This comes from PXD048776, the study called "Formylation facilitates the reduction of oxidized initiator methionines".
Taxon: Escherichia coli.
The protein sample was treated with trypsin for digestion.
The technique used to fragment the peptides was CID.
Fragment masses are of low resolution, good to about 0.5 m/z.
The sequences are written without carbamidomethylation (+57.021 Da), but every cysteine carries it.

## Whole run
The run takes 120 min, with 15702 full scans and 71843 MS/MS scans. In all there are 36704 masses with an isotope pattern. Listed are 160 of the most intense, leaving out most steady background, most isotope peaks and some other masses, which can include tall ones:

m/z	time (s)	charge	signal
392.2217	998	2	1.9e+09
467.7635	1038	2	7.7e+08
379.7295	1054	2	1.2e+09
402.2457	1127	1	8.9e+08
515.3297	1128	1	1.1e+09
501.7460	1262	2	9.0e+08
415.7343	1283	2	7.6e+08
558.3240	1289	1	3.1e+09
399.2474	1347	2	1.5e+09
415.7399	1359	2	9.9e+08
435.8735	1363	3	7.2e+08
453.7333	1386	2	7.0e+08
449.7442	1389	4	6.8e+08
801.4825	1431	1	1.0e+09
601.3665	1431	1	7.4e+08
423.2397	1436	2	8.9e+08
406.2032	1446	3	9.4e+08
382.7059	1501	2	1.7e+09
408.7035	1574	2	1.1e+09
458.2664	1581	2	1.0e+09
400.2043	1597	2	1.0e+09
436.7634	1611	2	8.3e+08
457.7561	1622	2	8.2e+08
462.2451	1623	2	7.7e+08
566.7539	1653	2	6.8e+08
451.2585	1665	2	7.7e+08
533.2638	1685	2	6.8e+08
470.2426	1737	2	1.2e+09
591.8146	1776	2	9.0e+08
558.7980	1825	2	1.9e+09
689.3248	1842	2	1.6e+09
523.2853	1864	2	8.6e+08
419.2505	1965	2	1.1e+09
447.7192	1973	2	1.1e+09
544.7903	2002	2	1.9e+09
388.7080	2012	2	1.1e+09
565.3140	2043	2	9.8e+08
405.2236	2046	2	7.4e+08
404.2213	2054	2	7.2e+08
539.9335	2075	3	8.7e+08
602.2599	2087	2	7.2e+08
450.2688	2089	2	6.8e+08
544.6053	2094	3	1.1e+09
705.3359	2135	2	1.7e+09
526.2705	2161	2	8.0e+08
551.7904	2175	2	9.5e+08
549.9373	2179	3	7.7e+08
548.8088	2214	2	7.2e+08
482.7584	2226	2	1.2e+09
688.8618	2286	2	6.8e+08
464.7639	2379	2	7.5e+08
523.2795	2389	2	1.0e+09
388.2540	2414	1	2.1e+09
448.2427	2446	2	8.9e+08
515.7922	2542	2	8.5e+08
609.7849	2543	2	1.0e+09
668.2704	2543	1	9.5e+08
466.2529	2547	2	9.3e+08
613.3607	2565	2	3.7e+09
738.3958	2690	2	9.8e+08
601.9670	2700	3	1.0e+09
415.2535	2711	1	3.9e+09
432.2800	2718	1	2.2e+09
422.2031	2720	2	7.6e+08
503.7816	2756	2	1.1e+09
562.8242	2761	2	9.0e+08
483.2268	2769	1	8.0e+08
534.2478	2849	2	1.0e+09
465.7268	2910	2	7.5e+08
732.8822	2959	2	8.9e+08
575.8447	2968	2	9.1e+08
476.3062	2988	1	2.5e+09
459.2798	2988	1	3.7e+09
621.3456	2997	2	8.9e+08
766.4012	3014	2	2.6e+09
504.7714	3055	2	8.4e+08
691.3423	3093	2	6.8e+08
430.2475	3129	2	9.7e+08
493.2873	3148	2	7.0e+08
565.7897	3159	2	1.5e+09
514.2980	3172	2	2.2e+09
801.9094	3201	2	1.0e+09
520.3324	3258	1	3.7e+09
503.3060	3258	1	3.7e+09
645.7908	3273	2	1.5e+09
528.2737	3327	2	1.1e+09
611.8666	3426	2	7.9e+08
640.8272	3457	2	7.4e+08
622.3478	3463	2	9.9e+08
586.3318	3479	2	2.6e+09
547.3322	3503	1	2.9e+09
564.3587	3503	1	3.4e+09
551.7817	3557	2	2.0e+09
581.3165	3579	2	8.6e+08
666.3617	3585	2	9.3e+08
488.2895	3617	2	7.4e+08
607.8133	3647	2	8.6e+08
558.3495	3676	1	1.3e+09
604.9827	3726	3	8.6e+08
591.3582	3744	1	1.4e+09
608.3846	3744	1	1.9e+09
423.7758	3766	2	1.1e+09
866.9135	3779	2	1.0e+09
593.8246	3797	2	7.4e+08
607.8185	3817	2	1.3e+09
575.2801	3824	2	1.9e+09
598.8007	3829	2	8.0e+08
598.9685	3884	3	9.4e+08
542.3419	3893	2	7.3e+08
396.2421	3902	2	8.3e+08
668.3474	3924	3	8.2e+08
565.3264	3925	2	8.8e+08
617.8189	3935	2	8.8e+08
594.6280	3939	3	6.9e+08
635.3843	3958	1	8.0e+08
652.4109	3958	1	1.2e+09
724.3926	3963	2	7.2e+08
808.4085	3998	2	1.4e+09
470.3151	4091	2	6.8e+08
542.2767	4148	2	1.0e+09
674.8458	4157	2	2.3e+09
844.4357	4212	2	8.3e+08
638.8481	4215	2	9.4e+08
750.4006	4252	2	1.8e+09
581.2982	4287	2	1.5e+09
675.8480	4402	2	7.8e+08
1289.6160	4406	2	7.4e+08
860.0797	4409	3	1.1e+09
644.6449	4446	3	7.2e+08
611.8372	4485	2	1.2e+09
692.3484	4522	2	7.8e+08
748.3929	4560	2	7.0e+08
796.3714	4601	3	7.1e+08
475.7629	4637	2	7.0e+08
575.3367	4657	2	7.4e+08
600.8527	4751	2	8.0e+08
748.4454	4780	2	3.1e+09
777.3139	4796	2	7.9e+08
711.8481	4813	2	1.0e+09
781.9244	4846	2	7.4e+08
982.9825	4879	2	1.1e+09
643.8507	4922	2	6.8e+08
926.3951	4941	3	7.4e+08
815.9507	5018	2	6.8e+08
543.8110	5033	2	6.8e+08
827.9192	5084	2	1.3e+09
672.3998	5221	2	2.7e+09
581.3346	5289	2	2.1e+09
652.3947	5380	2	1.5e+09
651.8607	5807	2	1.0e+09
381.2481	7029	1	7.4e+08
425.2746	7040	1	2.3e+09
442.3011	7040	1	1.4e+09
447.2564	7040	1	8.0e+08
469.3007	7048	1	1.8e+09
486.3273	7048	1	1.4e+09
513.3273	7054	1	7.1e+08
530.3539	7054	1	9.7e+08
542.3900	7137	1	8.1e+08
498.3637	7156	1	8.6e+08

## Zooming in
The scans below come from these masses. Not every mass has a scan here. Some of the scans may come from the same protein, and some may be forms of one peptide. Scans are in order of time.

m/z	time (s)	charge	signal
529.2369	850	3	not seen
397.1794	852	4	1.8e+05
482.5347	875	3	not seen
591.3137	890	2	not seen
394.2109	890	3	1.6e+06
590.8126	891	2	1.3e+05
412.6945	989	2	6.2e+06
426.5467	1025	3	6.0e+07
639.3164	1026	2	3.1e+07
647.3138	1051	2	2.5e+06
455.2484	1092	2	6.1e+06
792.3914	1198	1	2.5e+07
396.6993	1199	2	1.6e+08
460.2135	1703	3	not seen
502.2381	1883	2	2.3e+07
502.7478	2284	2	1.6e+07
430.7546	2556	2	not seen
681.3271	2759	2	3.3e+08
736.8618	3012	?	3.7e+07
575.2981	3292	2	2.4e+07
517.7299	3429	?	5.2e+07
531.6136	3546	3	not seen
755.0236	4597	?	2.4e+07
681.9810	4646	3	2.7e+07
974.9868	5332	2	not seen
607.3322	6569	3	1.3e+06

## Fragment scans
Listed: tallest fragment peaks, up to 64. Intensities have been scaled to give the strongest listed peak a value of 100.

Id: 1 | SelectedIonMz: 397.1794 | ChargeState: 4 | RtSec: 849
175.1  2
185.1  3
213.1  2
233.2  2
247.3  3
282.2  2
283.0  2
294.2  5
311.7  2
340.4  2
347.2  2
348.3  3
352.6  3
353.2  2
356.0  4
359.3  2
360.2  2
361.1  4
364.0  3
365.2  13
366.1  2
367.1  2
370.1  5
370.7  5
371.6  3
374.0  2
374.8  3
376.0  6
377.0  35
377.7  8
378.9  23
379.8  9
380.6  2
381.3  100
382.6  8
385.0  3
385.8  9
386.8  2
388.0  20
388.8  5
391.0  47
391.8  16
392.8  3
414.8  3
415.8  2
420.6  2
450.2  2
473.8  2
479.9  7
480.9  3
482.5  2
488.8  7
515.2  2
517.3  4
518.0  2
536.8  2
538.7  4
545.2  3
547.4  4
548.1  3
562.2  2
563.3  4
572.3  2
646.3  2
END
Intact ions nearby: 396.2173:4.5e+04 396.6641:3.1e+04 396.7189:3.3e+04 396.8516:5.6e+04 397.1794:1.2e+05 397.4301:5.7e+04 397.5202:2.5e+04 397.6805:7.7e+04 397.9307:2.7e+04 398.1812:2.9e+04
Call: RHAQEEM[Oxidation]THM[Oxidation]QR 90%
From: Bacterial non-heme ferritin (ftnA, P0A9A0)
Interpreted peaks: 365.2 is b3; 450.2 is y3; 366.1 is b3+i

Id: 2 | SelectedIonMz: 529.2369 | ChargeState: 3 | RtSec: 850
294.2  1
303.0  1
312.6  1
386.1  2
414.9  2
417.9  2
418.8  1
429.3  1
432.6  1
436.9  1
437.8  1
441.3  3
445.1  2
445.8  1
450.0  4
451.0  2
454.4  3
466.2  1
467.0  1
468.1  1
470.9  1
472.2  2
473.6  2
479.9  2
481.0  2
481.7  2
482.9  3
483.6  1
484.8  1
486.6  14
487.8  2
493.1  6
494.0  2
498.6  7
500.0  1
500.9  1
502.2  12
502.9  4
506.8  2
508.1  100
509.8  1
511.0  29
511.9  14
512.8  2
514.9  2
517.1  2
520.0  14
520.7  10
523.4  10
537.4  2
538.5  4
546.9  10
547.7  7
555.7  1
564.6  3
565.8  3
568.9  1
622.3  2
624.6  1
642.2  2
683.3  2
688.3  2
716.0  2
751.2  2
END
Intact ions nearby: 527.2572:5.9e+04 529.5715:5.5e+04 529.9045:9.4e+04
Call: RHAQEEM[Oxidation]THM[Oxidation]QR 90%
From: Bacterial non-heme ferritin (ftnA, P0A9A0)
Interpreted peaks: 546.9 is y8²⁺; 523.4 is parent-H2O³⁺; 493.1 is b4; 450.0 is y3; 482.9 is y7²⁺; 688.3 is y5; 494.0 is b4+i

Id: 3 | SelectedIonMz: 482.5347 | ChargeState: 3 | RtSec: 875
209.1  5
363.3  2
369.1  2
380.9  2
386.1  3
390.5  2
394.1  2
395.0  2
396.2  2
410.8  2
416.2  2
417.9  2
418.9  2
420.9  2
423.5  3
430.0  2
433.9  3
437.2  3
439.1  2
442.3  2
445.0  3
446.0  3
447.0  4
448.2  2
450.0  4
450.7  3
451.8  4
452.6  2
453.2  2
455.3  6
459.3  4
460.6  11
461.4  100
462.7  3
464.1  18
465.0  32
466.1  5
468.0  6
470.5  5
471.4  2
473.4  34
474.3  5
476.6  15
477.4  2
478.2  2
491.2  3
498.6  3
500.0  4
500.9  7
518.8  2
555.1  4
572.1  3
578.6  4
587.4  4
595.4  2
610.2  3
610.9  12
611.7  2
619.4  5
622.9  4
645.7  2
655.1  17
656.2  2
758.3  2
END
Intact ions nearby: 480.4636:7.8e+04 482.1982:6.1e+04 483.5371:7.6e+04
Call: HAQEEM[Dioxidation]THM[Oxidation]QR 90%
From: Bacterial non-heme ferritin (ftnA, P0A9A0)
Interpreted peaks: 655.1 is y10²⁺; 476.6 is parent-H2O³⁺; 209.1 is b2; 587.4 is y4; 758.3 is b6

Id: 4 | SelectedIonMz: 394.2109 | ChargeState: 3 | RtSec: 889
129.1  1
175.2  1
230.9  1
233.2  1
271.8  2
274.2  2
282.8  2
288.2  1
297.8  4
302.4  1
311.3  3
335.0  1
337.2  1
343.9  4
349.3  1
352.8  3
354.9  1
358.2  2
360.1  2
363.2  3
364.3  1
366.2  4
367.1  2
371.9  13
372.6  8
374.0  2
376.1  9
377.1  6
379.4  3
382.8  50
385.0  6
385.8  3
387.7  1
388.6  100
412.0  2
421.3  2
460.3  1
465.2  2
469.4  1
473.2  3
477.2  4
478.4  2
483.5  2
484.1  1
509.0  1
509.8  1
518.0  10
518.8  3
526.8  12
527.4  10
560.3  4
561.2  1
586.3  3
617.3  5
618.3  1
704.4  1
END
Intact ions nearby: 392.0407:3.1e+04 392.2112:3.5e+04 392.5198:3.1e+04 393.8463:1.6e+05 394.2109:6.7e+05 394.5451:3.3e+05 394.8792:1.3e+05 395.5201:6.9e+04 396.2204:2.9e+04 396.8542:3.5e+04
Call: KPNHSGSGQIR 99%
From: Ribosomal RNA small subunit methyltransferase D (rsmD, P0ADX9)
Interpreted peaks: 388.6 is parent-H2O³⁺; 382.8 is b8²⁺; 526.8 is y10²⁺; 518.0 is y10-H2O²⁺ or y10-NH3²⁺; 617.3 is y6; 477.2 is b4; 560.3 is y5; 352.8 is y7²⁺; 473.2 is y4; 311.3 is b6²⁺; 282.8 is b5²⁺; 561.2 is y5+i; 618.3 is y6+i

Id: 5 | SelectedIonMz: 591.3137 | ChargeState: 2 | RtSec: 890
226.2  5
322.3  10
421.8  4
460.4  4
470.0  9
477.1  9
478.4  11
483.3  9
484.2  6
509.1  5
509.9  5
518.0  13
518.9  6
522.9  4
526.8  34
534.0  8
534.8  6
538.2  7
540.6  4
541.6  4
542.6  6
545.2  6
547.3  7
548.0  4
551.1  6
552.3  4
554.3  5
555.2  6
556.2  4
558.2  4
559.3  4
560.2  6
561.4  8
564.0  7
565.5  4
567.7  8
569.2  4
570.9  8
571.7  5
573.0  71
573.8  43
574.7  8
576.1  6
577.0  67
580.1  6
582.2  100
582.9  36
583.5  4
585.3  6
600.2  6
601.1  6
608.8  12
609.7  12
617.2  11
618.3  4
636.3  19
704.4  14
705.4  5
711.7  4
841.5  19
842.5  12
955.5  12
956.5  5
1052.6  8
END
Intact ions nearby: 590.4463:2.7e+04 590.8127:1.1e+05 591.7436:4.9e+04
Call: KPNHSGSGQIR isolated at M+1 99%
From: Ribosomal RNA small subunit methyltransferase D (rsmD, P0ADX9)
Interpreted peaks: 582.2 is parent-H2O²⁺; 526.8 is y10²⁺; 841.5 is y8; 704.4 is y7; 518.0 is y10-H2O²⁺; 842.5 is y8+i; 955.5 is y9; 478.4 is y9²⁺; 617.2 is y6; 322.3 is b3-H2O; 477.1 is b4; 1052.6 is y10; 547.3 is b5-NH3; 705.4 is y7+i; 956.5 is y9+i; 226.2 is b2; 618.3 is y6+i

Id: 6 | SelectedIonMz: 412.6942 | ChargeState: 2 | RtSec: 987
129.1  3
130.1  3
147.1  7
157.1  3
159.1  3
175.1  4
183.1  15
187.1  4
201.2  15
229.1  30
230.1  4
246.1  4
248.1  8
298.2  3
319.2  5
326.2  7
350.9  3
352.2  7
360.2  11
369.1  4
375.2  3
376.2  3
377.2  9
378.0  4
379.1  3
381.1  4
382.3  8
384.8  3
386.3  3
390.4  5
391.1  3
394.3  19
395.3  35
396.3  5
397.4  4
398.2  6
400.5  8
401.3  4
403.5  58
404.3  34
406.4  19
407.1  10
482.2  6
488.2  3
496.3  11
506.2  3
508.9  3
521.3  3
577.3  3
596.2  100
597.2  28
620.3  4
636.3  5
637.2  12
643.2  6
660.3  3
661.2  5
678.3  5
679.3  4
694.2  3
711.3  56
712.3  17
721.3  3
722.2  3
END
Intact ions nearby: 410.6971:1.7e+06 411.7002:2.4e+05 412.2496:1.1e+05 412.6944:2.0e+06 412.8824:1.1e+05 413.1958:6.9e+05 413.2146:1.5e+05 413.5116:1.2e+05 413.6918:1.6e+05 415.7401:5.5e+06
Call: LDNM[Dioxidation]ATK 90%
From: Major outer membrane lipoprotein Lpp (lpp, P69778)
Interpreted peaks: 596.2 is y5; 403.5 is parent-H2O²⁺; 711.3 is y6; 229.1 is b2; 597.2 is y5+i; 712.3 is y6+i; 201.2 is a2; 248.1 is y2; 326.2 is b3-NH3; 147.1 is y1; 482.2 is y4; 319.2 is y3; 661.2 is b6-NH3; 678.3 is b6; 577.3 is b5; 660.3 is b6-H2O; 694.2 is y6-NH3; 506.2 is b4; 129.1 is y1-H2O; 488.2 is b4-H2O

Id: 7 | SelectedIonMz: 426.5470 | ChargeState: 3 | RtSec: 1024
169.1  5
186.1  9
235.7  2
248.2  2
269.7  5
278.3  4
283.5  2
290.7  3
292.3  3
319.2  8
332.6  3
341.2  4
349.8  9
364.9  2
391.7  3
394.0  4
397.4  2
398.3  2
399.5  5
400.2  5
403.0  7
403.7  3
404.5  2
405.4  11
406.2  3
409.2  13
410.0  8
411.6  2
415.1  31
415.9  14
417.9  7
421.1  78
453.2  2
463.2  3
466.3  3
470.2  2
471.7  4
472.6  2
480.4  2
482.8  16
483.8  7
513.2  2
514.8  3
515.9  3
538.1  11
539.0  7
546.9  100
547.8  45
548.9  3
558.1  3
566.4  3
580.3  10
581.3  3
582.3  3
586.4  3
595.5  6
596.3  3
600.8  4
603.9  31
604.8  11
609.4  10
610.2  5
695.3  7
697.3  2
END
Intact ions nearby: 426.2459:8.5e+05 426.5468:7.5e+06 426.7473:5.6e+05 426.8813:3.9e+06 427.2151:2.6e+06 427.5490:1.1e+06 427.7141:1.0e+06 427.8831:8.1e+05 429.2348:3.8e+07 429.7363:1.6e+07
Call: ANQRLDNM[Oxidation]ATK 99%
From: Major outer membrane lipoprotein Lpp (lpp, P69778)
Interpreted peaks: 546.9 is y9²⁺; 603.9 is y10²⁺; 482.8 is y8²⁺; 538.1 is y9-H2O²⁺; 580.3 is y5; 186.1 is b2; 349.8 is b6²⁺; 319.2 is y3; 695.3 is y6; 581.3 is y5+i; 466.3 is y4; 248.2 is y2; 470.2 is b4

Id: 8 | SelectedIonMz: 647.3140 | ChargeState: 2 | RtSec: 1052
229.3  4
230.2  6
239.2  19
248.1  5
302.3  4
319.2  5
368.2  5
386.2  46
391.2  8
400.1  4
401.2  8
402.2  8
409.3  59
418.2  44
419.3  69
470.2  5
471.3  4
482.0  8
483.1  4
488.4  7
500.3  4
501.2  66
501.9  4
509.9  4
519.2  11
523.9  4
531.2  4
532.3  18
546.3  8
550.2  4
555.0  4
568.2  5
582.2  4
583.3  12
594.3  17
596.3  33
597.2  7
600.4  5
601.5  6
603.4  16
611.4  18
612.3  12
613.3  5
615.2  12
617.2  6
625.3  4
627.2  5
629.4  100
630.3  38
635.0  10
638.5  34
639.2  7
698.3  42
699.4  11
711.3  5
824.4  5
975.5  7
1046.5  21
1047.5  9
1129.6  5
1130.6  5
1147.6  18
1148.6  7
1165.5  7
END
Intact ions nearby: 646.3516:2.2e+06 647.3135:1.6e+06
Relative to scan 6, the neutral mass is about 469.24 Da heavier. Shared peaks include scan 6's y2, y3, y5 and y6. Moved by the same mass: scan 6's b2 to 698.3 (b6 here), b4 to 975.5 (b8 here), b5 to 1046.5 (b9 here), b6 to 1147.6 (b10 here).
Call: ANQRLDNM[Dioxidation]ATK 90%
From: Major outer membrane lipoprotein Lpp (lpp, P69778)
Interpreted peaks: 698.3 is b6; 638.5 is parent-H2O²⁺; 596.3 is y5; 1046.5 is b9; 1147.6 is b10; 583.3 is b5; 699.4 is b6+i; 1047.5 is b9+i; 975.5 is b8; 1148.6 is b10+i; 597.2 is y5+i; 230.2 is y2-H2O; 1129.6 is b10-H2O; 248.1 is y2; 319.2 is y3; 824.4 is y7; 470.2 is b4; 711.3 is y6; 302.3 is y3-NH3

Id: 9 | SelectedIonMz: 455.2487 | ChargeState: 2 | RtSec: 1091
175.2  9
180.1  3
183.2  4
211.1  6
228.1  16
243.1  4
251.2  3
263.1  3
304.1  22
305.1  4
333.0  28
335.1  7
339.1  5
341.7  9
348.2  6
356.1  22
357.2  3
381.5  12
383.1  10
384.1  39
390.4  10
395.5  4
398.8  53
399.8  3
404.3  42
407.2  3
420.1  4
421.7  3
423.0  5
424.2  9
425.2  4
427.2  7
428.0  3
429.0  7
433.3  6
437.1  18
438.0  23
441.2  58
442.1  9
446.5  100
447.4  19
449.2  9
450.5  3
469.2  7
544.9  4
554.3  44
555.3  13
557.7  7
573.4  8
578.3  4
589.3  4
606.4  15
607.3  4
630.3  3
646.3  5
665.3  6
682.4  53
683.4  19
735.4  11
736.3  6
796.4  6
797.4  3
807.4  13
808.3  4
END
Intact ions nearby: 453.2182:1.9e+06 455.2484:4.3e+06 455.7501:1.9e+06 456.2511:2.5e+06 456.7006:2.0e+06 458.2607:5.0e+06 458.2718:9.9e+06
Call: LNQLHER 99%
From: Beta-hexosaminidase (nagZ, P58067)
Interpreted peaks: 446.5 is parent-H2O²⁺; 441.2 is y3; 682.4 is y5; 398.8 is y6²⁺; 554.3 is y4; 304.1 is y2; 356.1 is b3; 683.4 is y5+i; 228.1 is b2; 606.4 is b5; 555.3 is y4+i; 735.4 is b6; 442.1 is y3+i; 341.7 is y5²⁺; 424.2 is y3-NH3; 175.2 is y1; 469.2 is b4; 211.1 is b2-NH3; 736.3 is b6+i; 665.3 is y5-NH3; 796.4 is y6; 339.1 is b3-NH3; 607.3 is b5+i; 589.3 is b5-NH3; 357.2 is b3+i; 797.4 is y6+i

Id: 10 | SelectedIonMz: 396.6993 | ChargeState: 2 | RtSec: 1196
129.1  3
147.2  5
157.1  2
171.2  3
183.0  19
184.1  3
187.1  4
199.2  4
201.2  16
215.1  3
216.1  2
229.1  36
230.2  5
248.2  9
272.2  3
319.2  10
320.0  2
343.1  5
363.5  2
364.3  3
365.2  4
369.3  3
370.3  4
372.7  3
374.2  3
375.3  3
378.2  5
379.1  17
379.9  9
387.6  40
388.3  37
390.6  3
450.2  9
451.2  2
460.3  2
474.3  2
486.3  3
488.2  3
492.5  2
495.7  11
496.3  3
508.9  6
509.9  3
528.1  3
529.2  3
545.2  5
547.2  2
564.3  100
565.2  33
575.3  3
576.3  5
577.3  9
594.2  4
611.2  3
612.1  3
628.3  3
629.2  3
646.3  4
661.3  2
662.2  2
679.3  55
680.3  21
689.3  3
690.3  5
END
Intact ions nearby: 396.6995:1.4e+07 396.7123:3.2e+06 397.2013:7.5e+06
Against scan 6, this peptide measures about 31.99 Da lighter. Shared peaks include scan 6's b2, y1, y2 and y3. Moved by the same mass: that scan's b4 to 474.3, b5 to 545.2, b6 to 646.3, y4 to 450.2, y5 to 564.3.
Call: LDNMATK 99%
From: Major outer membrane lipoprotein Lpp (lpp, P69778)
Interpreted peaks: 564.3 is y5; 679.3 is y6; 387.6 is parent-H2O²⁺; 229.1 is b2; 565.2 is y5+i; 680.3 is y6+i; 201.2 is a2; 319.2 is y3; 248.2 is y2; 450.2 is y4; 343.1 is b3; 545.2 is b5; 147.2 is y1; 646.3 is b6; 528.1 is b5-NH3; 628.3 is b6-H2O; 129.1 is y1-H2O; 661.3 is y6-H2O; 474.3 is b4; 451.2 is y4+i

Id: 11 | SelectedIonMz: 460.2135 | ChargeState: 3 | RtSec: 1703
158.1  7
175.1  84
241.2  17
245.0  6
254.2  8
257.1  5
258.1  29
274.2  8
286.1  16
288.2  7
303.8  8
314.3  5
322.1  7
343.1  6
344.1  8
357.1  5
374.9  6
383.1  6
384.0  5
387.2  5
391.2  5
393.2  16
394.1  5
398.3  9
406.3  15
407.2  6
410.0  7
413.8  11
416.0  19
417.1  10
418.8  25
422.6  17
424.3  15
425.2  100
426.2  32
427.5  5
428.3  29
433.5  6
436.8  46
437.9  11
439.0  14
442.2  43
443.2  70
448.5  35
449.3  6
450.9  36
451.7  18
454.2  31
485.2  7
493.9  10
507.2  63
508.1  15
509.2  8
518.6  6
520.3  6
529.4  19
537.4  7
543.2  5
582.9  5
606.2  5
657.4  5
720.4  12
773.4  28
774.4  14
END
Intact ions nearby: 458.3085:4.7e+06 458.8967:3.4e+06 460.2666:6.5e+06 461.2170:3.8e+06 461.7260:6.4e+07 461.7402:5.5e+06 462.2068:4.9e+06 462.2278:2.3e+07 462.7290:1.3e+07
Call: VDQLSN[Deamidated]DVNAM[Oxidation]R 90%
From: Major outer membrane lipoprotein Lpp (lpp, P69778)
Interpreted peaks: 175.1 is y1; 507.2 is y4; 436.8 is b8²⁺; 454.2 is parent-H2O³⁺; 773.4 is b7; 418.8 is y7²⁺; 529.4 is b10²⁺; 393.2 is y3; 508.1 is y4+i; 774.4 is b7+i; 493.9 is b9²⁺; 303.8 is y5²⁺; 158.1 is y1-NH3; 322.1 is y2; 343.1 is b3; 394.1 is y3+i; 582.9 is y10²⁺; 543.2 is b5; 606.2 is y5; 387.2 is b7²⁺

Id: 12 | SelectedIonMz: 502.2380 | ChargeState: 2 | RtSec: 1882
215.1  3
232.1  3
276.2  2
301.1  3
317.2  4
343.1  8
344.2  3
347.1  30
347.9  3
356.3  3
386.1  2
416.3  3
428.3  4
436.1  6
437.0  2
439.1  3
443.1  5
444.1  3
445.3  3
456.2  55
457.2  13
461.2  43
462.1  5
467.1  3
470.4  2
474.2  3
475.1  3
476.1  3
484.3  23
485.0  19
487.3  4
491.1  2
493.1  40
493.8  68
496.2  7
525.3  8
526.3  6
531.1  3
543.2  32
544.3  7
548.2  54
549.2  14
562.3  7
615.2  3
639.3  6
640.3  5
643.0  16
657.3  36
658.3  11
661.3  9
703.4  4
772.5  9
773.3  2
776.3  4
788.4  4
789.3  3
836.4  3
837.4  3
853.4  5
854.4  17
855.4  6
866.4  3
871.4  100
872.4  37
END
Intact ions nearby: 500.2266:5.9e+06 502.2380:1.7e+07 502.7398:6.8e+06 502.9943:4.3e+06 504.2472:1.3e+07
Call: VDQLSNDVN 99%
From: Major outer membrane lipoprotein Lpp (lpp, P69778)
Interpreted peaks: 871.4 is b8; 456.2 is b4; 548.2 is y5; 461.2 is y4; 493.1 is parent-H2O²⁺; 872.4 is b8+i; 657.3 is b6; 543.2 is b5; 347.1 is y3; 854.4 is b8-NH3; 549.2 is y5+i; 457.2 is b4+i; 658.3 is b6+i; 661.3 is y6; 772.5 is b7; 343.1 is b3; 525.3 is b5-H2O; 544.3 is b5+i; 639.3 is b6-H2O; 855.4 is b8-NH3+i; 462.1 is y4+i; 853.4 is b8-H2O; 443.1 is y4-H2O; 428.3 is a4; 232.1 is y2; 773.3 is b7+i

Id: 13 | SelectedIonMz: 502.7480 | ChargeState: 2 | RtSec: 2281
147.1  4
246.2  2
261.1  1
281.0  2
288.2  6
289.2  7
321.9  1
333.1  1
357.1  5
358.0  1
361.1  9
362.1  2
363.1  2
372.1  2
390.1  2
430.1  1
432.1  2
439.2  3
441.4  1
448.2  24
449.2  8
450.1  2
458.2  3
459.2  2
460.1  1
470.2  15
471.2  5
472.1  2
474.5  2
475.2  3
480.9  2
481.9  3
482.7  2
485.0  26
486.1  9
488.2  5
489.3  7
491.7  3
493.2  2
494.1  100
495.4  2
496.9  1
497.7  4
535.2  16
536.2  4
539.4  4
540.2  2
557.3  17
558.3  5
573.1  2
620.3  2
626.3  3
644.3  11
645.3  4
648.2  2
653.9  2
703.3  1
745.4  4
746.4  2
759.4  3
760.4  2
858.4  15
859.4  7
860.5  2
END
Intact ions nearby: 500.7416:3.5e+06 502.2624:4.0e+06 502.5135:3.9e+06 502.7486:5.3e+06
Call: IDQLSSDVQ 99%
From: Major outer membrane lipoprotein Lpp (lpp, P69778)
Interpreted peaks: 494.1 is parent-H2O²⁺; 448.2 is y4; 557.3 is b5; 535.2 is y5; 858.4 is b8; 470.2 is b4; 644.3 is b6; 361.1 is y3; 449.2 is y4+i; 859.4 is b8+i; 558.3 is b5+i; 471.2 is b4+i; 357.1 is b3; 539.4 is b5-H2O; 536.2 is y5+i; 645.3 is b6+i; 147.1 is y1; 626.3 is b6-H2O; 246.2 is y2; 362.1 is y3+i; 358.0 is b3+i

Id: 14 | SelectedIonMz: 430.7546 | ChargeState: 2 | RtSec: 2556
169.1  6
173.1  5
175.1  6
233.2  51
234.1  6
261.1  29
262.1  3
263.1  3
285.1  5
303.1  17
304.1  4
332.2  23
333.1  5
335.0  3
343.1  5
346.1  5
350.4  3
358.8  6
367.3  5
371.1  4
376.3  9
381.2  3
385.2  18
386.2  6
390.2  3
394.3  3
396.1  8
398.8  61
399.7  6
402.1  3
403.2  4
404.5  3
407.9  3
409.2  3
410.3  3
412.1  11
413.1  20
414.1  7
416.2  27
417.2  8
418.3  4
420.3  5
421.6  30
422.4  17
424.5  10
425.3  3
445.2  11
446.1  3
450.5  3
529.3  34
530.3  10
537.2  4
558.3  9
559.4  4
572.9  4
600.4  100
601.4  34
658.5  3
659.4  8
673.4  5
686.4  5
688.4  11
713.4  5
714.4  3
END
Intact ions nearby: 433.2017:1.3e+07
Call: M[Oxidation]IALIQR 99%
From: D-aminoacyl-tRNA deacylase (dtd, P0A6M6) (or a close relative)
Interpreted peaks: 600.4 is y5; 233.2 is a2; 601.4 is y5+i; 529.3 is y4; 421.6 is parent-H2O²⁺; 261.1 is b2; 416.2 is y3; 332.2 is b3; 303.1 is y2; 445.2 is b4; 530.3 is y4+i; 558.3 is b5; 175.1 is y1; 713.4 is y6; 285.1 is y2-H2O; 686.4 is b6; 559.4 is b5+i; 446.1 is b4+i; 714.4 is y6+i

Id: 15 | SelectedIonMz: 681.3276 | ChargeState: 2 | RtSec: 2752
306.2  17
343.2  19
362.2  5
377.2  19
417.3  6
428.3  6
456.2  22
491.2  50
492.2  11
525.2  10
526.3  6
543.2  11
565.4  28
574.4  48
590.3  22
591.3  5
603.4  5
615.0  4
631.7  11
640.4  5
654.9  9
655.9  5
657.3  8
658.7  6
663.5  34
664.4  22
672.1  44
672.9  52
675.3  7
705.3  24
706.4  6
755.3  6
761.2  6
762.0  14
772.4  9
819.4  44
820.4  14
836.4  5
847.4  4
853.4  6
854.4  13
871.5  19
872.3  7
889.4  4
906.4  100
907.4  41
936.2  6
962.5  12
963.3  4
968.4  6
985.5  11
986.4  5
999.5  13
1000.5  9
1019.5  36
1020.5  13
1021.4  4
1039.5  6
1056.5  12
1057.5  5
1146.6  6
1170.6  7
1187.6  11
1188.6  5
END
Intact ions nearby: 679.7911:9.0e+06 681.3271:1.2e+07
Compared with scan 12, the neutral mass is about 358.18 Da heavier. Recurring here: that scan's b3, b4, b5, b6, b7 and b8. Moved by the same mass: that scan's y2 to 590.3 (y5 here), y3 to 705.3 (y6 here), y4 to 819.4 (y7 here), y5 to 906.4 (y8 here), y6 to 1019.5 (y9 here).
Call: VDQLSNDVNAMR 99%
From: Major outer membrane lipoprotein Lpp (lpp, P69778)
Interpreted peaks: 906.4 is y8; 491.2 is y4; 574.4 is y10²⁺; 672.1 is parent-H2O²⁺; 819.4 is y7; 907.4 is y8+i; 1019.5 is y9; 565.4 is y10-H2O²⁺; 705.3 is y6; 456.2 is b4; 590.3 is y5; 343.2 is b3; 377.2 is y3; 871.5 is b8; 306.2 is y2; 820.4 is y7+i; 854.4 is b8-NH3; 1020.5 is y9+i; 1056.5 is b10; 543.2 is b5; 631.7 is y11²⁺; 985.5 is b9; 1187.6 is b11; 492.2 is y4+i; 525.2 is b5-H2O; 772.4 is b7; 657.3 is b6; 872.3 is b8+i; 1170.6 is b11-NH3; 1039.5 is b10-NH3; 428.3 is a4; 853.4 is b8-H2O; 968.4 is b9-NH3; 706.4 is y6+i; 755.3 is b7-NH3; 640.4 is b6-NH3; 1188.6 is b11+i; 986.4 is b9+i; 1057.5 is b10+i; 591.3 is y5+i; 889.4 is y8-NH3

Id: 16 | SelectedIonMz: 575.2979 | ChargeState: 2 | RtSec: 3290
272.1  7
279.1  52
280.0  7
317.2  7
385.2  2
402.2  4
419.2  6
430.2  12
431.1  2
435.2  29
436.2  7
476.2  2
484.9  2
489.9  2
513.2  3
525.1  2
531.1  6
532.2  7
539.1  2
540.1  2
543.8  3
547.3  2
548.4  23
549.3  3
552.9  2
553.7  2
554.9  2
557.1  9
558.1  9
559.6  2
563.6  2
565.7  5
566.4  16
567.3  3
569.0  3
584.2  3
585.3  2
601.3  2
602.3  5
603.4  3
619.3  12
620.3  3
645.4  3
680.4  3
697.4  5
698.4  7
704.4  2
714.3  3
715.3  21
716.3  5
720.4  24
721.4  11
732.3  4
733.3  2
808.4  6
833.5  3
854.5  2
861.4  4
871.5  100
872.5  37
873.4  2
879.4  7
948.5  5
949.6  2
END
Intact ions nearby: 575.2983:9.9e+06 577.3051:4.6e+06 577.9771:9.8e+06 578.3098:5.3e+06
Call: SNDITALRPY 99%
From: Uncharacterized lipoprotein YbjP (ybjP, P75818)
Interpreted peaks: 871.5 is b8; 279.1 is y2; 872.5 is b8+i; 435.2 is y3; 720.4 is y6; 548.4 is y4; 715.3 is b7; 566.4 is parent-H2O²⁺; 430.2 is b4; 619.3 is y5; 721.4 is y6+i; 317.2 is b3; 436.2 is y3+i; 698.4 is b7-NH3; 531.1 is b5; 697.4 is b7-H2O; 716.3 is b7+i; 948.5 is y8; 402.2 is a4; 549.3 is y4+i; 620.3 is y5+i; 513.2 is b5-H2O; 833.5 is y7; 584.2 is b6-H2O; 431.1 is b4+i; 949.6 is y8+i

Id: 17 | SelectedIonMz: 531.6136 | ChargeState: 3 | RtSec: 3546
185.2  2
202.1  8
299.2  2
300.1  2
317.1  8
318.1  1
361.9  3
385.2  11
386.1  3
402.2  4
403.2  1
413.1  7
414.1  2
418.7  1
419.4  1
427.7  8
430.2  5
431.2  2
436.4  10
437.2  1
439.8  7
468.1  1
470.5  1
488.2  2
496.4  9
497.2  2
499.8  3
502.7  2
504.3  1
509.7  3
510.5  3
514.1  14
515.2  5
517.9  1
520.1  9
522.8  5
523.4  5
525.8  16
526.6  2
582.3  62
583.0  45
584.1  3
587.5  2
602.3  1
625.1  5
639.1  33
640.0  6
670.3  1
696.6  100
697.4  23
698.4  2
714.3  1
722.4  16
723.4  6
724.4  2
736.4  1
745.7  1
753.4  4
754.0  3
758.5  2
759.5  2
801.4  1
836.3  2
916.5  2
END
Against scan 16, the neutral mass is about 443.24 Da heavier. Shared peaks include that scan's b3 and b4. Shifted by that mass: that scan's y2 to 722.4 (y6 here).
Call: SNDITALRPYLSDK 99%
From: Uncharacterized lipoprotein YbjP (ybjP, P75818)
Interpreted peaks: 696.6 is y12²⁺; 582.3 is y10²⁺; 639.1 is y11²⁺; 525.8 is parent-H2O³⁺; 722.4 is y6; 514.1 is b5-NH3; 436.4 is b8²⁺; 496.4 is y8²⁺; 317.1 is b3; 202.1 is b2; 413.1 is b4-NH3; 439.8 is y7²⁺; 723.4 is y6+i; 430.2 is b4; 522.8 is y9-H2O²⁺; 515.2 is b5-NH3+i; 402.2 is a4; 753.4 is y13²⁺; 361.9 is y6²⁺; 414.1 is b4-NH3+i; 185.2 is b2-NH3; 300.1 is b3-NH3; 431.2 is b4+i

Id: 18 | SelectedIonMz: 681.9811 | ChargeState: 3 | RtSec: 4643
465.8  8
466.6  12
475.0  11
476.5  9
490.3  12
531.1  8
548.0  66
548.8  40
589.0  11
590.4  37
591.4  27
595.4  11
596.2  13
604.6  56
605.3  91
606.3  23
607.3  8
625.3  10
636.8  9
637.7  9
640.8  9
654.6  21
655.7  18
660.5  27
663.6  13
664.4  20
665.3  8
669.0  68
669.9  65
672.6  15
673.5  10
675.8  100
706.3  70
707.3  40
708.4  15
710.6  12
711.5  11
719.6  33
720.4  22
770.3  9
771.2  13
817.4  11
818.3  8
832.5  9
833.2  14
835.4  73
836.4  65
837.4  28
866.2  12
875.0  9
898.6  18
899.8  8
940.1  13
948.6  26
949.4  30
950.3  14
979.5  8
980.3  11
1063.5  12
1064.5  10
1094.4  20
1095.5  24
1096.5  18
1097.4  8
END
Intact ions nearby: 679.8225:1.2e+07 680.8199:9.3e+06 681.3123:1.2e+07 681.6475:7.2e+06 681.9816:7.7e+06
Call: no confident match

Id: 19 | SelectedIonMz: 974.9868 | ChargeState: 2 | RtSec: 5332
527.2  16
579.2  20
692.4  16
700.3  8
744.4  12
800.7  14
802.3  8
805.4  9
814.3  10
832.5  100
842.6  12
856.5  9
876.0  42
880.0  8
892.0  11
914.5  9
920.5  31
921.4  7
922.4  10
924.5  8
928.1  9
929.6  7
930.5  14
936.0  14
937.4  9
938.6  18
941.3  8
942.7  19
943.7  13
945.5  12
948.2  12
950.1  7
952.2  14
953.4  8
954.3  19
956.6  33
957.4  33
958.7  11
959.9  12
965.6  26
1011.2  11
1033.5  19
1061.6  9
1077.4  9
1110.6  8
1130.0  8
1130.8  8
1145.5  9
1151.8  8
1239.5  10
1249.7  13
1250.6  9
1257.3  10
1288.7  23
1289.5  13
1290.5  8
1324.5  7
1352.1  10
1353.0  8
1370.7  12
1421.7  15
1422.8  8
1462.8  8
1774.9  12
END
Call: VVSPESTSEIDIIM[Oxidation]AWR 99%
From: HTH-type transcriptional regulator YhaJ (yhaJ, P67661)
Interpreted peaks: 832.5 is y14²⁺; 876.0 is y15²⁺; 920.5 is y7; 579.2 is y4; 1033.5 is y8; 692.4 is y5; 1249.7 is y10; 1774.9 is b16; 1370.7 is b13; 1250.6 is y10+i; 805.4 is y6; 700.3 is b7; 921.4 is y7+i

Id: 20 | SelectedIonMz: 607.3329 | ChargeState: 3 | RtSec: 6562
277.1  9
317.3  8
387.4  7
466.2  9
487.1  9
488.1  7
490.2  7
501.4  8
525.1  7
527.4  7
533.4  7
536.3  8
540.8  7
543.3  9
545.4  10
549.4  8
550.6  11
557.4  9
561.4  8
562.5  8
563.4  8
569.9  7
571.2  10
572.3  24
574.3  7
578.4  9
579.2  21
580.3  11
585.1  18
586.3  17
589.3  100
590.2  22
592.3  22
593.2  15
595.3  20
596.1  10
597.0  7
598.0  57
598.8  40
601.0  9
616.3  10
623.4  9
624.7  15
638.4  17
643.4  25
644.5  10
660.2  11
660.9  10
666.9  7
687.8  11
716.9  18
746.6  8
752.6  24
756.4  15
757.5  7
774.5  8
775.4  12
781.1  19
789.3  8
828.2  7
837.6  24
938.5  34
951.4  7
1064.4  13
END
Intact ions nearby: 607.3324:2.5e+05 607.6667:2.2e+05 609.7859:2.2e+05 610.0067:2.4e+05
Call: N[Deamidated]GATTVASTM[Oxidation]IIAALAGIK 95%
From: Pseudouridine-5'-phosphate glycosidase (psuG, P33025)
Interpreted peaks: 589.3 is b12²⁺; 643.4 is y7; 837.6 is b18²⁺; 752.6 is b16²⁺; 572.3 is y6; 781.1 is b17²⁺; 716.9 is b15²⁺; 638.4 is y13²⁺; 624.7 is b13²⁺; 756.4 is y8; 1064.4 is b11; 660.2 is b14²⁺; 687.8 is y14²⁺; 545.4 is b6; 616.3 is b7; 644.5 is y7+i; 501.4 is y5; 317.3 is y3; 757.5 is y8+i; 951.4 is b10

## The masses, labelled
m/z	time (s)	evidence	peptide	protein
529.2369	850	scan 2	RHAQEEM[Oxidation]THM[Oxidation]QR	ftnA
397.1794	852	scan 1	RHAQEEM[Oxidation]THM[Oxidation]QR	ftnA
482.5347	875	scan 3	HAQEEM[Dioxidation]THM[Oxidation]QR	ftnA
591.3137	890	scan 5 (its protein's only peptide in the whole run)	KPNHSGSGQIR isolated at M+1	rsmD (rests on one peptide)
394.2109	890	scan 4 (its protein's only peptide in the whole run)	KPNHSGSGQIR	rsmD (rests on one peptide)
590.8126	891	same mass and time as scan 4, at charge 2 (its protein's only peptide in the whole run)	KPNHSGSGQIR	rsmD (rests on one peptide)
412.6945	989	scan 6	LDNM[Dioxidation]ATK	lpp
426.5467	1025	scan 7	ANQRLDNM[Oxidation]ATK	lpp
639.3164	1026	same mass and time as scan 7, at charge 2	ANQRLDNM[Oxidation]ATK	lpp
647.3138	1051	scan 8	ANQRLDNM[Dioxidation]ATK	lpp
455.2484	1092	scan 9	LNQLHER	nagZ
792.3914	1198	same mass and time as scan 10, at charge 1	LDNMATK	lpp
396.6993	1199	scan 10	LDNMATK	lpp
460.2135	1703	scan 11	VDQLSN[Deamidated]DVNAM[Oxidation]R	lpp
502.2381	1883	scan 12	VDQLSNDVN	lpp
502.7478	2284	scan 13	IDQLSSDVQ	lpp
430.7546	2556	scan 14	M[Oxidation]IALIQR	dtd (or a close relative)
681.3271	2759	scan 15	VDQLSNDVNAMR	lpp
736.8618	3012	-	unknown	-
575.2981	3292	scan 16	SNDITALRPY	ybjP
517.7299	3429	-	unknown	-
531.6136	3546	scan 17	SNDITALRPYLSDK	ybjP
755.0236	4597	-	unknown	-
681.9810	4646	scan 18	unknown	-
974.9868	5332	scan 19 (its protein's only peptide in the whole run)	VVSPESTSEIDIIM[Oxidation]AWR	yhaJ (rests on one peptide)
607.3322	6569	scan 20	N[Deamidated]GATTVASTM[Oxidation]IIAALAGIK	psuG

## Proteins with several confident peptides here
- Scans 1, 2 and 3: 2 peptides of Bacterial non-heme ferritin (ftnA, P0A9A0). These scans cover residues 45-56 of its 165 residues.
- Scans 6, 7, 8, 10, 11, 12, 13 and 15: 5 peptides of Major outer membrane lipoprotein Lpp (lpp, P69778). These scans cover residues 27-35, 41-52 and 65-75 of its 78 residues.
- Scans 16 and 17: 2 peptides of Uncharacterized lipoprotein YbjP (ybjP, P75818). These scans cover residues 57-70 of its 171 residues.